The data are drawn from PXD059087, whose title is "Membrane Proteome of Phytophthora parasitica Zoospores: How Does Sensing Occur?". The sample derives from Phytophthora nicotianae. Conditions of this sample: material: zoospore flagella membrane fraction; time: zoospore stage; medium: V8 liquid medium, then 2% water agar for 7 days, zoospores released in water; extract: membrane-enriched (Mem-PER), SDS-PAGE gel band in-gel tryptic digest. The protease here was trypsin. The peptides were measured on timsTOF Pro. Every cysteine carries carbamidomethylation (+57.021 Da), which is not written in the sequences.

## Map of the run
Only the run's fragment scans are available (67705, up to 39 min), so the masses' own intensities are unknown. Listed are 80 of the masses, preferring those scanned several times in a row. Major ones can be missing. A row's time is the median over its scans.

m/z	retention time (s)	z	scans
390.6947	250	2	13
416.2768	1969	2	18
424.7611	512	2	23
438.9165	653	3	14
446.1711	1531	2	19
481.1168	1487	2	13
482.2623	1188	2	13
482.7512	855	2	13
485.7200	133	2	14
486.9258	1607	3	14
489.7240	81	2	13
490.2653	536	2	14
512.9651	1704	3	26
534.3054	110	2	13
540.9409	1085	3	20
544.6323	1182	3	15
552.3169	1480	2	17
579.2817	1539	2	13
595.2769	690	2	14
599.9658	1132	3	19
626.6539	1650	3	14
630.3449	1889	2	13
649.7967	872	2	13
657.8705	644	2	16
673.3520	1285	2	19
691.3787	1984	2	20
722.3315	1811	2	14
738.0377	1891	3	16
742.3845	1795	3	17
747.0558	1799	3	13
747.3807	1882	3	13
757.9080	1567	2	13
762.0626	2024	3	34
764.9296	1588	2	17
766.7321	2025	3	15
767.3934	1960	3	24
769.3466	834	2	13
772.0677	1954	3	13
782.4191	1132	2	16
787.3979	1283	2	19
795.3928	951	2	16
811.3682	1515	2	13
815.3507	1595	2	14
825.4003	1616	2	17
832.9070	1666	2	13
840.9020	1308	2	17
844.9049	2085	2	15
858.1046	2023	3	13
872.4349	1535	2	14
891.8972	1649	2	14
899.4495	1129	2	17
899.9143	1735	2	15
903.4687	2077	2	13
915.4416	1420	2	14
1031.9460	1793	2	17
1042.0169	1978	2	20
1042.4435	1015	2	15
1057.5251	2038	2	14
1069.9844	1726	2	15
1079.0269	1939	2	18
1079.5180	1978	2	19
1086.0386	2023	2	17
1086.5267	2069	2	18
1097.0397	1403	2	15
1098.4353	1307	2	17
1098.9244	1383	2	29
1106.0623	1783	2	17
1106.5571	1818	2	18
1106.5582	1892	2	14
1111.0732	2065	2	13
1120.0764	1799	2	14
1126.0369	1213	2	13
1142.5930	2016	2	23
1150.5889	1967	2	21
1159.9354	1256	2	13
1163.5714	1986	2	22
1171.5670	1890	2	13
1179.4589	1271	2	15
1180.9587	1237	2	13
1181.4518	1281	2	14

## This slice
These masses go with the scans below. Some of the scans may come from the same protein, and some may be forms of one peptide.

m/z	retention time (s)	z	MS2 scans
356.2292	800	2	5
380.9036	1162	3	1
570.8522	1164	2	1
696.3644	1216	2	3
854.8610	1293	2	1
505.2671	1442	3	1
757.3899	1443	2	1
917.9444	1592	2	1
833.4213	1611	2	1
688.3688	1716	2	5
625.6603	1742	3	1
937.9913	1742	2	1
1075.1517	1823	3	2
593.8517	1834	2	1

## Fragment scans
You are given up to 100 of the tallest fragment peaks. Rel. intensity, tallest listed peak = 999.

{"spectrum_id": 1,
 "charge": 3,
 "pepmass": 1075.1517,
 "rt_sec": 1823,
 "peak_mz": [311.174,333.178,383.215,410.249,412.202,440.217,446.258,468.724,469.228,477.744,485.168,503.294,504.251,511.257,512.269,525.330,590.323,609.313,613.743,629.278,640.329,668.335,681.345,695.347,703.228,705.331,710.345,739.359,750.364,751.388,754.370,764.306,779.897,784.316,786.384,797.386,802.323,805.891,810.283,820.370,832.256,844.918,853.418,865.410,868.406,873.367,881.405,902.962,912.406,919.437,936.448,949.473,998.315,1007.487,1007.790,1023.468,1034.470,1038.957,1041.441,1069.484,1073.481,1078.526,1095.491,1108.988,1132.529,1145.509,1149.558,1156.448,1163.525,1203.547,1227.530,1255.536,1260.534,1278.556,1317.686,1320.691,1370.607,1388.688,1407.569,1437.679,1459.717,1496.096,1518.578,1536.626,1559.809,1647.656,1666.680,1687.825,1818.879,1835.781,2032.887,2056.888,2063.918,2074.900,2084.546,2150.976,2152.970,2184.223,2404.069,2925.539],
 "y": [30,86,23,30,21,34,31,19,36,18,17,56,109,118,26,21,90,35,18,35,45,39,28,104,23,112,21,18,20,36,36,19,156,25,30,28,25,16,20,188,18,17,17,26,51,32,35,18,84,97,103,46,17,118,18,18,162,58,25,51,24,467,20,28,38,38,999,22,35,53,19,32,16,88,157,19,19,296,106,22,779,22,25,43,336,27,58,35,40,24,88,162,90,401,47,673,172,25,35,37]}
Call: APAAEAPAADAAAAPAAAVEEEDEDVDDSGIDAK
Conf.: secure
Lower-ranked matches: none found
From: Nascent polypeptide-associated complex subunit alpha protein (AM587_10004895, A0A0W8CUV3)
Interpreted peaks: b4 = 311.174; y3 = 333.178; b5 = 440.217; y4 = 446.258; y5 = 503.294; b6 = 511.257; y6 = 590.323; y7 = 705.331; b9 = 750.364; y8 = 820.370; b10 = 865.410; y9 = 919.437; b11 = 936.448; b12 = 1007.487; y10 = 1034.470; precursor-17^3+ = 1069.484; y21^2+ = 1073.481; b13 = 1078.526; y22^2+ = 1108.988; y11-18 = 1145.509; b14 = 1149.558; y11 = 1163.525; y12-18 = 1260.534; y12 = 1278.556; b17 = 1388.688; y13 = 1407.569; b18 = 1459.717; y14-18 = 1518.578; y14 = 1536.626; y15-18 = 1647.656; b20 = 1687.825; y17 = 1835.781; y20-18 = 2056.888; y20 = 2074.900; b26 = 2404.069

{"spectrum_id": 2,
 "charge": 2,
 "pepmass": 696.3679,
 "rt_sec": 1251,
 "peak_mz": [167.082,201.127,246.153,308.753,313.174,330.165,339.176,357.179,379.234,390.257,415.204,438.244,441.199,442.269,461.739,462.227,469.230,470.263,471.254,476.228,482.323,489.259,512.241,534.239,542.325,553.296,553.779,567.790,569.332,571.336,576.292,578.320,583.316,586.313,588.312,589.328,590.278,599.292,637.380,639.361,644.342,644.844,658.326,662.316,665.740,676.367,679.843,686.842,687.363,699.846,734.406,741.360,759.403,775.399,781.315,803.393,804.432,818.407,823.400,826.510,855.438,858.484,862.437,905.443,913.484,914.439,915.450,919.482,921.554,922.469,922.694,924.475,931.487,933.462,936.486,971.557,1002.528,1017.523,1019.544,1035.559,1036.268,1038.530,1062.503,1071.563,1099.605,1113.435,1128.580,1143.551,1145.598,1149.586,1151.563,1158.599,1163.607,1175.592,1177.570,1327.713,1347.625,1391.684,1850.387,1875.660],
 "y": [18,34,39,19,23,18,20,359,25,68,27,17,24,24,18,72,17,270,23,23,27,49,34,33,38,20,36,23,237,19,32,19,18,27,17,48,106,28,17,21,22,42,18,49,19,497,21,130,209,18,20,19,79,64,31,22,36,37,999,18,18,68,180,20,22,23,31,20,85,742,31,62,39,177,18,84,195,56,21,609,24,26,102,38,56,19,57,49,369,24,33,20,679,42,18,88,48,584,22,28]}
Call: DIQLVM[Oxidation]SQAGVSK
Conf.: secure
Lower-ranked matches: none found
From: Nascent polypeptide-associated complex subunit alpha protein (AM587_10004895, A0A0W8CUV3)
Interpreted peaks: a2 = 201.127; b3 = 357.179; a4 = 442.269; y9^2+ = 461.739; b4 = 470.263; b5 = 569.332; y6 = 589.328; y7 = 676.367; precursor-18^2+ = 687.363; y8-64 = 759.403; b7 = 803.393; y8 = 823.400; y9-17 = 905.443; b8-17 = 914.439; y9 = 922.469; y10-64 = 971.557; y10 = 1035.559; y11-18 = 1145.598; b11 = 1158.599; y11 = 1163.607
Apparently also in the isolation window: QSLEASLAETEGR (2+), giving y6 = 662.316; y7 = 775.399; y9 = 933.462; y11 = 1175.592

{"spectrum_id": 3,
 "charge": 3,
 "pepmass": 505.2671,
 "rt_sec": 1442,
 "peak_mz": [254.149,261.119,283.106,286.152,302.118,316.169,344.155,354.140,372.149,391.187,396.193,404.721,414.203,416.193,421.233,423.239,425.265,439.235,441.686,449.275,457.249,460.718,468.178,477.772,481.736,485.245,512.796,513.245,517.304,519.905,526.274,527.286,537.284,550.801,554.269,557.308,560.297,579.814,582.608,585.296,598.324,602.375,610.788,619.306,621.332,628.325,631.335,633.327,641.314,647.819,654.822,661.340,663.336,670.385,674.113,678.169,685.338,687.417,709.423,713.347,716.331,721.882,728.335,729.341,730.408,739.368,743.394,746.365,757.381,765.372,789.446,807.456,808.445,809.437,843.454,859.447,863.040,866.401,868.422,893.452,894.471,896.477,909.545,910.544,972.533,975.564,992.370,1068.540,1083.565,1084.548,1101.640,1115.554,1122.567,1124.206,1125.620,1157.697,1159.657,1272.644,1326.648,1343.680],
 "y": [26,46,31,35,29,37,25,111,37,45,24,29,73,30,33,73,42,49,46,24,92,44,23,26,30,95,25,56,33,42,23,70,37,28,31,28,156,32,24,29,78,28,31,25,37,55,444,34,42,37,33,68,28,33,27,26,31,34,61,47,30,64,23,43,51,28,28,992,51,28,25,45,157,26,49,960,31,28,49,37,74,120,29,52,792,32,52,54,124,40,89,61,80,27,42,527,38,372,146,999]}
Call: AVADGQLLDAHFTR
Conf.: secure
Lower-ranked matches: none found
From: HECT-type E3 ubiquitin transferase (L916_12477, W2IPE2)
Interpreted peaks: y5^2+ = 316.169; b5-18 = 396.193; b5 = 414.203; y3 = 423.239; y9^2+ = 550.801; y4 = 560.297; y5 = 631.335; b13-18^2+ = 661.340; y12-18^2+ = 663.336; y13^2+ = 721.882; y6-17 = 729.341; y6 = 746.365; y7 = 859.447; y8 = 972.533; y9-17 = 1083.565; y11 = 1272.644; y12-17 = 1326.648; y12 = 1343.680

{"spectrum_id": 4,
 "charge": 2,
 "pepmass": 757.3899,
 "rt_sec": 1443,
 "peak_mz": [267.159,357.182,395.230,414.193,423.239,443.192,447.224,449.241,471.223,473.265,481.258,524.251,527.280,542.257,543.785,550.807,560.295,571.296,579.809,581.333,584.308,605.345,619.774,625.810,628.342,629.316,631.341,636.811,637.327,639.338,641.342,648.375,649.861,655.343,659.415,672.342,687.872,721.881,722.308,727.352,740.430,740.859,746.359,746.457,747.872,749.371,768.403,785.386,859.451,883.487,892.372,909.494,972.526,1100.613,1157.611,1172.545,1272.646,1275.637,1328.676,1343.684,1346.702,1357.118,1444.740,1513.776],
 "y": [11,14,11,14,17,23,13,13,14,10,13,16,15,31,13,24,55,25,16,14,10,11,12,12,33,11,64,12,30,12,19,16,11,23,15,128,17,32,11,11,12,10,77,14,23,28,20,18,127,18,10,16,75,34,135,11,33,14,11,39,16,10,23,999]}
Same neutral mass as scan 3, in a different charge state and at about the same time. Shared peaks include that scan's y5, y6, y7, y8, y9^2+, y11, y12 and y13^2+.
Call: AVADGQLLDAHFTR
Conf.: secure
Lower-ranked matches: none found
From: HECT-type E3 ubiquitin transferase (L916_12477, W2IPE2)
Interpreted peaks: b4 = 357.182; b5 = 414.193; y3 = 423.239; b6-18 = 524.251; b6 = 542.257; y9^2+ = 550.807; y4 = 560.295; y5 = 631.341; y11^2+ = 636.811; b7-18 = 637.327; b7 = 655.343; y12^2+ = 672.342; y13^2+ = 721.881; y6 = 746.359; y7 = 859.451; y8 = 972.526; y10 = 1157.611; y11 = 1272.646; y12 = 1343.684; precursor = 1513.776

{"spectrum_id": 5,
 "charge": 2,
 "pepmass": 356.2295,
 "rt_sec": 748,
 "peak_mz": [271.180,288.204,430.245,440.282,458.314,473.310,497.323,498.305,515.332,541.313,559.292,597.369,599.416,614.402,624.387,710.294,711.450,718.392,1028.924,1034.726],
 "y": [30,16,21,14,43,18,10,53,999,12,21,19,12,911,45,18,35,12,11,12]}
Call: PVGGIIR
Conf.: secure
Lower-ranked matches: none found
From: Nascent polypeptide-associated complex subunit alpha protein (AM587_10004895, A0A0W8CUV3)
Interpreted peaks: y2-17 = 271.180; y2 = 288.204; y4 = 458.314; y5-17 = 498.305; y5 = 515.332; y6-17 = 597.369; y6 = 614.402; precursor = 711.450

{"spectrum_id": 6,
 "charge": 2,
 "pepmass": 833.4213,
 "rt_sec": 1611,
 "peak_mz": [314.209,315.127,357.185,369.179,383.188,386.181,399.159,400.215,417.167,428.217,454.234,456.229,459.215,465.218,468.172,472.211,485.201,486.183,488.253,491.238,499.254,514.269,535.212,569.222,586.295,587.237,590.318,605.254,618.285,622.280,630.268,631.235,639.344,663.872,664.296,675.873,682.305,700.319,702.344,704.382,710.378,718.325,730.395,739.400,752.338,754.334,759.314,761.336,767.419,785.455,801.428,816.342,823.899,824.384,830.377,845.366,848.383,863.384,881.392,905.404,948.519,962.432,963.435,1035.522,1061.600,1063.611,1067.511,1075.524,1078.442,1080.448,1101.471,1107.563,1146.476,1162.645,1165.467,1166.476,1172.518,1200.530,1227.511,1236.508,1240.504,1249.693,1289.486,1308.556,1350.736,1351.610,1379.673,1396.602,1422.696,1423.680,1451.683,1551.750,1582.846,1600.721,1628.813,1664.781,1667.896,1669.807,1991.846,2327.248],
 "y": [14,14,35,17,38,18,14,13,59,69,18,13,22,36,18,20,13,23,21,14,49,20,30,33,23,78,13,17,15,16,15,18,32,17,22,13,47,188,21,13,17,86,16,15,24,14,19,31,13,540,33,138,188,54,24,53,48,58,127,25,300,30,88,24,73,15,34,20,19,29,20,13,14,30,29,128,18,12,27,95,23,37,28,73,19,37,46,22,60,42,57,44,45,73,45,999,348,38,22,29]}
Call: DAETSTLYPSQNLVK
Conf.: probable
Lower-ranked matches: none found
From: HECT-type E3 ubiquitin transferase (L916_12477, W2IPE2)
Interpreted peaks: b4-18 = 399.159; b4 = 417.167; b5-18 = 486.183; b6-18 = 587.237; internal-PSQNLV = 639.344; y12^2+ = 675.873; b7-18 = 700.319; b7 = 718.325; y7 = 785.455; b8-18 = 863.384; b8 = 881.392; y8 = 948.519; y9 = 1061.600; y10 = 1162.645; y11 = 1249.693; y12 = 1350.736
Apparently also in the isolation window: AGDLAASDFGFM[Oxidation]GM[Oxidation]GGK (2+), giving b5 = 428.217; y5 = 465.218; b6 = 499.254; y8 = 816.342; b9 = 848.383; b10 = 905.404; y10 = 1078.442; y11 = 1165.467; y12 = 1236.508

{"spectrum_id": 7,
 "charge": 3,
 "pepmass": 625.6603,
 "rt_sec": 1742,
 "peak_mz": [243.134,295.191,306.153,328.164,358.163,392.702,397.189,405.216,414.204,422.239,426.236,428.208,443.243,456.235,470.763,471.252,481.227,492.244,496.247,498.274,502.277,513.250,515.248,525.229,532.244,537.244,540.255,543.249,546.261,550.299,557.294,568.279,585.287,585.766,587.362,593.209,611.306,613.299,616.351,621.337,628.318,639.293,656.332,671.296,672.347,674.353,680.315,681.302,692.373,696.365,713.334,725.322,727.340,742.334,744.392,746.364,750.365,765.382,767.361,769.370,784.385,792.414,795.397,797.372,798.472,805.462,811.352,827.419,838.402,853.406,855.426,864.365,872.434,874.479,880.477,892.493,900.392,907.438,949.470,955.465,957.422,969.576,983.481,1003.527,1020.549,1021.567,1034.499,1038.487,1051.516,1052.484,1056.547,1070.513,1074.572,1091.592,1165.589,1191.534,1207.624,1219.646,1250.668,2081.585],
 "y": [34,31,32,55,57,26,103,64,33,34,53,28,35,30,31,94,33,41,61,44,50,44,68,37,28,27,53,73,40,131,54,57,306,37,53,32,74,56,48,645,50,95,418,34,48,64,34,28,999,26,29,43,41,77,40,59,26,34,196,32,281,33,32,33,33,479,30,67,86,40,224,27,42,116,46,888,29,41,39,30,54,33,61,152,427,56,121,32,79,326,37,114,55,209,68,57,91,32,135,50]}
Call: IEDLNAQAQSLAAQQFK
Conf.: secure
Lower-ranked matches: none found
From: Nascent polypeptide-associated complex subunit alpha protein (AM587_10004895, A0A0W8CUV3)
Interpreted peaks: b2 = 243.134; internal-QAQ = 328.164; b3 = 358.163; y3-17 = 405.216; y3 = 422.239; b4 = 471.252; y4 = 550.299; a5 = 557.294; b5 = 585.287; y5 = 621.337; b6-17 = 639.293; b6 = 656.332; y6 = 692.373; b7-17 = 767.361; b7 = 784.385; y7 = 805.462; b8-17 = 838.402; b8 = 855.426; y16-18^2+ = 872.434; y8-18 = 874.479; y8 = 892.493; b9 = 983.481; y9-17 = 1003.527; y9 = 1020.549; b10 = 1070.513; y10-17 = 1074.572; y10 = 1091.592; b11-18 = 1165.589; y11 = 1219.646

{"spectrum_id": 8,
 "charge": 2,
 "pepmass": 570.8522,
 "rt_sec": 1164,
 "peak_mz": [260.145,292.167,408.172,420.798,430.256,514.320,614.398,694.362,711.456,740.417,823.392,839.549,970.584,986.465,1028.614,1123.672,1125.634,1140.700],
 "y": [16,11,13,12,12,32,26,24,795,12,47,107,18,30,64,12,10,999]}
Call: LGMKPVGGIIR
Conf.: secure
Lower-ranked matches: none found
From: Nascent polypeptide-associated complex subunit alpha protein (AM587_10004895, A0A0W8CUV3)
Interpreted peaks: internal-MK = 260.145; b4 = 430.256; y6 = 614.398; y7 = 711.456; b8 = 740.417; y8 = 839.549; y9 = 970.584; precursor = 1140.700

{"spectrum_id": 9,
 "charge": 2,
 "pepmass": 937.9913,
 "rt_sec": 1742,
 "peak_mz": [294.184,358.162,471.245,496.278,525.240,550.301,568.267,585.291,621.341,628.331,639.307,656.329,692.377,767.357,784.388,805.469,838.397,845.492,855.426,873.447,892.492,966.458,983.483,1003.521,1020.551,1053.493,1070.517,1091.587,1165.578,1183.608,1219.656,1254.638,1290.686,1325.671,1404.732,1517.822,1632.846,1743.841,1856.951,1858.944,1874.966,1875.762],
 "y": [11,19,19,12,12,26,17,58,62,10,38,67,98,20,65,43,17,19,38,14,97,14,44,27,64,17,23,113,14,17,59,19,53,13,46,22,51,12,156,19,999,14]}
The same neutral mass as scan 7, in a different charge state and at about the same time. Recurring here: scan 7's y4, y5, y6, y7, y8, y9, y10 and y11.
Call: IEDLNAQAQSLAAQQFK
Conf.: secure
Lower-ranked matches: none found
From: Nascent polypeptide-associated complex subunit alpha protein (AM587_10004895, A0A0W8CUV3)
Interpreted peaks: y2 = 294.184; b3 = 358.162; b4 = 471.245; y4 = 550.301; b5-17 = 568.267; b5 = 585.291; y5 = 621.341; a6 = 628.331; b6-17 = 639.307; b6 = 656.329; y6 = 692.377; b7-17 = 767.357; b7 = 784.388; y7 = 805.469; b8-17 = 838.397; b8 = 855.426; y8 = 892.492; b9-17 = 966.458; b9 = 983.483; y9-17 = 1003.521; y9 = 1020.551; b10-17 = 1053.493; b10 = 1070.517; y10 = 1091.587; b11-18 = 1165.578; b11 = 1183.608; y11 = 1219.656; b12 = 1254.638; y12 = 1290.686; b13 = 1325.671; y13 = 1404.732; y14 = 1517.822; y15 = 1632.846; precursor = 1874.966

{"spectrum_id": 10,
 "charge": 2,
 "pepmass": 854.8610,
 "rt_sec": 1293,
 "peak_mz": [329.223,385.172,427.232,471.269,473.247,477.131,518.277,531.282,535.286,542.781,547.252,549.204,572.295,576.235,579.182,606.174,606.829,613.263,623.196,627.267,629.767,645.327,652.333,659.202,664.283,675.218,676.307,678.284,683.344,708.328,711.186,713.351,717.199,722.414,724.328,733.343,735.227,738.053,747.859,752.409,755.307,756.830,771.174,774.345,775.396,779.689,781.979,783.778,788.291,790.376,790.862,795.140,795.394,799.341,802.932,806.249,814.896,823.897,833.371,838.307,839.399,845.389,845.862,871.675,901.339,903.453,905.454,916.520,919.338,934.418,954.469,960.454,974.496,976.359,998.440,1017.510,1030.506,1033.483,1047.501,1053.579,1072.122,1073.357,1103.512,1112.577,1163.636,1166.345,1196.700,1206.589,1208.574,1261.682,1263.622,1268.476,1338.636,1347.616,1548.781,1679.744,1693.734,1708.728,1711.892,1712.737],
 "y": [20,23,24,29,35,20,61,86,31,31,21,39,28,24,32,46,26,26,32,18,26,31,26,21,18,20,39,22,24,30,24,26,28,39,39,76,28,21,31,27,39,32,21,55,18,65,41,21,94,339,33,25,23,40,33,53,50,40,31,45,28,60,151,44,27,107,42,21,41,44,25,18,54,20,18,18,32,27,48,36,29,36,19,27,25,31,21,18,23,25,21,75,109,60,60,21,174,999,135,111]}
Call: MDDDEEALGSDGELGR
Conf.: secure
Lower-ranked matches: none found
From: HECT-type E3 ubiquitin transferase (L916_12477, W2IPE2)
Interpreted peaks: b4 = 477.131; y5 = 531.282; b5 = 606.174; b6-18 = 717.199; y7 = 733.343; b6 = 735.227; y8 = 790.376; b7 = 806.249; precursor-18^2+ = 845.862; b8-18 = 901.339; y9 = 903.453; b8 = 919.338; y10 = 974.496; b9 = 976.359; y11 = 1103.512; y13 = 1347.616

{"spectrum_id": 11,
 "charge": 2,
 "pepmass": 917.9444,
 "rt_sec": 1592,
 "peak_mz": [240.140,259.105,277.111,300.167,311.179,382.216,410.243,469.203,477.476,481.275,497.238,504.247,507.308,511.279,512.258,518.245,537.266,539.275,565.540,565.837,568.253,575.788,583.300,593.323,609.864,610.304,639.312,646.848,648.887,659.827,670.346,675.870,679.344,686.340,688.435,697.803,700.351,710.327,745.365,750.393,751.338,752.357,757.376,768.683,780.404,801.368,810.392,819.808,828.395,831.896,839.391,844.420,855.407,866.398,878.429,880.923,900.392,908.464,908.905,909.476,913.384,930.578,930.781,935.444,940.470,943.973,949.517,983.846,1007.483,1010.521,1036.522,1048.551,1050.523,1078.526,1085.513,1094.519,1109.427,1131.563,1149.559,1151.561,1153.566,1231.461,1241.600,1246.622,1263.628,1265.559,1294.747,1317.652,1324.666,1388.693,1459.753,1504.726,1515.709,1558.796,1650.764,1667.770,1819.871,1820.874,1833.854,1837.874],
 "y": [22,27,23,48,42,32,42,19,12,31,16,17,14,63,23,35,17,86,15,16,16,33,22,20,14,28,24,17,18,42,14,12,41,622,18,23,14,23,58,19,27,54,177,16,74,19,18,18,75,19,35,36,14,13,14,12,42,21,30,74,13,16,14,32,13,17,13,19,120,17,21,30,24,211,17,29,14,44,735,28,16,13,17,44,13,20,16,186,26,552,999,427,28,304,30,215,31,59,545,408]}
Relative to scan 1, the neutral mass is about 1388.56 Da lighter. Recurring here: that scan's b4, b12, b13, b14 and b17. Shifted by that mass: scan 1's y20 to 686.340 (y7 here).
Call: APAAEAPAADAAAAPAAAVEE
Conf.: probable
Lower-ranked matches: none found
From: Nascent polypeptide-associated complex subunit alpha protein (AM587_10004895, A0A0W8CUV3)
Interpreted peaks: b3 = 240.140; b4 = 311.179; internal-PAAAV = 410.243; internal-PAADAA = 497.238; y5 = 518.245; internal-PAAEAP = 537.266; b8 = 679.344; y7 = 686.340; b9 = 750.393; y8 = 757.376; y9-18 = 810.392; b12 = 1007.483; a13 = 1050.523; b13 = 1078.526; y12 = 1085.513; b14-18 = 1131.563; b14 = 1149.559; b15 = 1246.622; b16 = 1317.652; y15 = 1324.666; b17 = 1388.693; b19 = 1558.796

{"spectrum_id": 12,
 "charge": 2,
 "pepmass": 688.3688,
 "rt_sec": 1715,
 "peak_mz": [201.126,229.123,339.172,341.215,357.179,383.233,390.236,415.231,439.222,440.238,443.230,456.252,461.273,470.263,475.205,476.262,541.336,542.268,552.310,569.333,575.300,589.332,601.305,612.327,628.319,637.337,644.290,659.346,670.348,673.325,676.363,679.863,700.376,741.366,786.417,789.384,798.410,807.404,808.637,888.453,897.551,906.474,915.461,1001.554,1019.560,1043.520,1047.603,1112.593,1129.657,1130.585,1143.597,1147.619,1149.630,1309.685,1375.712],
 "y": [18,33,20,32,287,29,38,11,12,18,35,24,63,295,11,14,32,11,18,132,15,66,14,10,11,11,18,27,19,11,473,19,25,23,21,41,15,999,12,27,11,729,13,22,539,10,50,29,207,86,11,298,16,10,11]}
Compared with scan 2, this peptide measures about 16.00 Da lighter. The peaks in common include scan 2's b3, b4, b5, y6 and y7. Moved by the same mass: that scan's y8 to 807.404, y9 to 906.474, y10 to 1019.560, y11 to 1147.619.
Call: DIQLVMSQAGVSK
Conf.: secure
Lower-ranked matches: none found
From: Nascent polypeptide-associated complex subunit alpha protein (AM587_10004895, A0A0W8CUV3)
Interpreted peaks: a2 = 201.126; b3-18 = 339.172; b3 = 357.179; y4 = 390.236; y5 = 461.273; b4 = 470.263; a5 = 541.336; b5-17 = 552.310; b5 = 569.333; y6 = 589.332; y7 = 676.363; b6 = 700.376; y8 = 807.404; y9 = 906.474; b8 = 915.461; y10-18 = 1001.554; y10 = 1019.560; b10 = 1043.520; y11-17 = 1130.585; y11 = 1147.619

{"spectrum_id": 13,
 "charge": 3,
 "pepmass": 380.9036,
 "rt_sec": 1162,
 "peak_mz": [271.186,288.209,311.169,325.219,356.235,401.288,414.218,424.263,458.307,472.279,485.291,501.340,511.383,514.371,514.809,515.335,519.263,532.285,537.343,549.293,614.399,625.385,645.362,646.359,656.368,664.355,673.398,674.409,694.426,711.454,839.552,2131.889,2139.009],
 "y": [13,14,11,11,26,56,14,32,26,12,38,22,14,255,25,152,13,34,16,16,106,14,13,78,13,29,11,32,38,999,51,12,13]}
The same neutral mass as scan 8, in a different charge state and at about the same time. Recurring here: that scan's y6, y7 and y8.
Call: LGMKPVGGIIR
Conf.: secure
Lower-ranked matches: none found
From: Nascent polypeptide-associated complex subunit alpha protein (AM587_10004895, A0A0W8CUV3)
Interpreted peaks: y7^2+ = 356.235; y3 = 401.288; internal-GMKP = 414.218; y4 = 458.307; y5 = 515.335; internal-PVGGII = 537.343; y6 = 614.399; y7-17 = 694.426; y7 = 711.454; y8 = 839.552

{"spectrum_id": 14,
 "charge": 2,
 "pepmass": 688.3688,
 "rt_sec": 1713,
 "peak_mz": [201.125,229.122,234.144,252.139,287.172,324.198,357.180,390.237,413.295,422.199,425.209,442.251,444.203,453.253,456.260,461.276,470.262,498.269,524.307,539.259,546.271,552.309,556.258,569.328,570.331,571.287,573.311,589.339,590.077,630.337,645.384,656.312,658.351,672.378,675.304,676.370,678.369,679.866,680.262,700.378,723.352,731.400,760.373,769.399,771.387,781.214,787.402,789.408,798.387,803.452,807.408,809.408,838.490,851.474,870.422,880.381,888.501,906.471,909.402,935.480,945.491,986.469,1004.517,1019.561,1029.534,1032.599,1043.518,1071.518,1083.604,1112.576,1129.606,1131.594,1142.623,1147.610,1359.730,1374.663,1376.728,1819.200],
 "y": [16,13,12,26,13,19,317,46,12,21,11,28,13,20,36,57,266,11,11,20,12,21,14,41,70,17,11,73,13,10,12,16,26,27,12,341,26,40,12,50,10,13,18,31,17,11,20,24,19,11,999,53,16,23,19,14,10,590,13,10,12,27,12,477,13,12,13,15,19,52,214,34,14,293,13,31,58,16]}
Same precursor as scan 12 and at about the same time. Shared peaks include scan 12's y4, y5, y6, y7, y8, y9, y10 and y11.
Call: DIQLVMSQAGVSK
Conf.: secure
Lower-ranked matches: none found
From: Nascent polypeptide-associated complex subunit alpha protein (AM587_10004895, A0A0W8CUV3)
Interpreted peaks: a2 = 201.125; b2 = 229.122; y2 = 234.144; b3 = 357.180; y4 = 390.237; y5 = 461.276; b4 = 470.262; b5-17 = 552.309; b5 = 569.328; y6 = 589.339; y7-18 = 658.351; a6 = 672.378; y7 = 676.370; precursor-17^2+ = 679.866; b6 = 700.378; b7-18 = 769.399; b7 = 787.402; y8-18 = 789.408; y8 = 807.408; y9 = 906.471; y10 = 1019.561; b10 = 1043.518; y11-18 = 1129.606; y11 = 1147.610

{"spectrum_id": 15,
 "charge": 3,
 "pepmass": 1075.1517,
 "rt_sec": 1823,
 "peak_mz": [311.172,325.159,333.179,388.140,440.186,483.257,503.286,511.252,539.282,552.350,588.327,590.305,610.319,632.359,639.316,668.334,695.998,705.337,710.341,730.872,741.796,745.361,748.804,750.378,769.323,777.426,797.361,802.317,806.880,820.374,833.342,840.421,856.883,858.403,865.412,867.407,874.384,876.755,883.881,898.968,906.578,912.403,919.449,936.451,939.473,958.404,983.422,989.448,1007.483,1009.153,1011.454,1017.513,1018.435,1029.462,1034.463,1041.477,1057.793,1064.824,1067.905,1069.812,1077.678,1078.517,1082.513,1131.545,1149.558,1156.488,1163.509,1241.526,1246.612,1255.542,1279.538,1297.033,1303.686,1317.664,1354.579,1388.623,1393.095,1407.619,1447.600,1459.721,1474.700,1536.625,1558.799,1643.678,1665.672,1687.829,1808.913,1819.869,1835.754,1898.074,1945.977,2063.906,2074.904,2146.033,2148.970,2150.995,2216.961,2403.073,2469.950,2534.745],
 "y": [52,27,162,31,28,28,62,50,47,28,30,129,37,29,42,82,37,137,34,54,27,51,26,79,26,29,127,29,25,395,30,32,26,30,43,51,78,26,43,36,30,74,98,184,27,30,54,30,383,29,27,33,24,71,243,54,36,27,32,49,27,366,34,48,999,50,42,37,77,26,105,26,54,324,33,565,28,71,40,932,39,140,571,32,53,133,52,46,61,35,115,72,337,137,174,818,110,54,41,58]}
Same precursor as scan 1 and at about the same time. Shared peaks include scan 1's y7, y8, y9, y10, y11, y14, y17 and y20.
Call: APAAEAPAADAAAAPAAAVEEEDEDVDDSGIDAK
Conf.: secure
Lower-ranked matches: none found
From: Nascent polypeptide-associated complex subunit alpha protein (AM587_10004895, A0A0W8CUV3)
Interpreted peaks: b4 = 311.172; y3 = 333.179; a6 = 483.257; y5 = 503.286; b6 = 511.252; internal-PAAAVE = 539.282; y6 = 590.305; y7 = 705.337; b9 = 750.378; y8 = 820.374; y15^2+ = 833.342; b10 = 865.412; y9 = 919.449; b11 = 936.451; b12 = 1007.483; y10 = 1034.463; b13 = 1078.517; b14-18 = 1131.545; b14 = 1149.558; y11 = 1163.509; b15 = 1246.612; b16 = 1317.664; b18 = 1459.721; y14 = 1536.625; b19 = 1558.799; y15 = 1665.672; b20 = 1687.829; y17 = 1835.754; y20 = 2074.904; y22 = 2216.961

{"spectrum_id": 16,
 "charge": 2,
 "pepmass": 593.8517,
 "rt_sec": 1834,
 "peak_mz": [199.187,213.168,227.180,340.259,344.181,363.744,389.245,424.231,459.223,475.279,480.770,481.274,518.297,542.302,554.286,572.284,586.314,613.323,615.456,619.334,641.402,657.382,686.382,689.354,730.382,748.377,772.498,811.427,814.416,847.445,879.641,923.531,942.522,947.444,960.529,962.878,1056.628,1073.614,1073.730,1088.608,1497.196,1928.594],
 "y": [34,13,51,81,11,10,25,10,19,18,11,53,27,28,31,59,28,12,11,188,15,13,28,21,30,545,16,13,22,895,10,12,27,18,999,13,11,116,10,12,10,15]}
Call: LLLVETELEK
Conf.: secure
Lower-ranked matches: none found
From: HECT-type E3 ubiquitin transferase (L916_12477, W2IPE2)
Interpreted peaks: b2 = 227.180; b3 = 340.259; internal-TEL = 344.181; y3 = 389.245; y7^2+ = 424.231; y8^2+ = 480.770; y5 = 619.334; y6 = 748.377; y7 = 847.445; y8-18 = 942.522; y8 = 960.529; y9 = 1073.614

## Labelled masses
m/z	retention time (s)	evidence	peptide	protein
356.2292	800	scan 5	PVGGIIR	Nascent polypeptide-associated complex subunit alpha protein (A0A0W8CUV3)
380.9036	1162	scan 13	LGMKPVGGIIR	Nascent polypeptide-associated complex subunit alpha protein (A0A0W8CUV3)
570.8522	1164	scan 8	LGMKPVGGIIR	Nascent polypeptide-associated complex subunit alpha protein (A0A0W8CUV3)
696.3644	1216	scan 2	DIQLVM[Oxidation]SQAGVSK	Nascent polypeptide-associated complex subunit alpha protein (A0A0W8CUV3)
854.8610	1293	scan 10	MDDDEEALGSDGELGR	HECT-type E3 ubiquitin transferase (W2IPE2)
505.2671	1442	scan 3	AVADGQLLDAHFTR	HECT-type E3 ubiquitin transferase (W2IPE2)
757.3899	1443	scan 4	AVADGQLLDAHFTR	HECT-type E3 ubiquitin transferase (W2IPE2)
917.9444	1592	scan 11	APAAEAPAADAAAAPAAAVEE	Nascent polypeptide-associated complex subunit alpha protein (A0A0W8CUV3)
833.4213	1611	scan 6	DAETSTLYPSQNLVK	HECT-type E3 ubiquitin transferase (W2IPE2)
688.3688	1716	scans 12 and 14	DIQLVMSQAGVSK	Nascent polypeptide-associated complex subunit alpha protein (A0A0W8CUV3)
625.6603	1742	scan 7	IEDLNAQAQSLAAQQFK	Nascent polypeptide-associated complex subunit alpha protein (A0A0W8CUV3)
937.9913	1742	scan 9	IEDLNAQAQSLAAQQFK	Nascent polypeptide-associated complex subunit alpha protein (A0A0W8CUV3)
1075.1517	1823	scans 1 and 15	APAAEAPAADAAAAPAAAVEEEDEDVDDSGIDAK	Nascent polypeptide-associated complex subunit alpha protein (A0A0W8CUV3)
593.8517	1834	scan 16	LLLVETELEK	HECT-type E3 ubiquitin transferase (W2IPE2)

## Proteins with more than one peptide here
- Scans 1, 2, 5, 7, 8, 9, 11, 12, 13, 14 and 15: 6 peptides of Nascent polypeptide-associated complex subunit alpha protein (AM587_10004895, A0A0W8CUV3). These scans cover residues 60-70 and 105-168 of its 593 residues.
- Scans 3, 4, 6, 10 and 16: 4 peptides of HECT-type E3 ubiquitin transferase (L916_12477, W2IPE2). These scans cover residues 75-84, 1363-1378, 1552-1566 and 3892-3905 of its 4149 residues.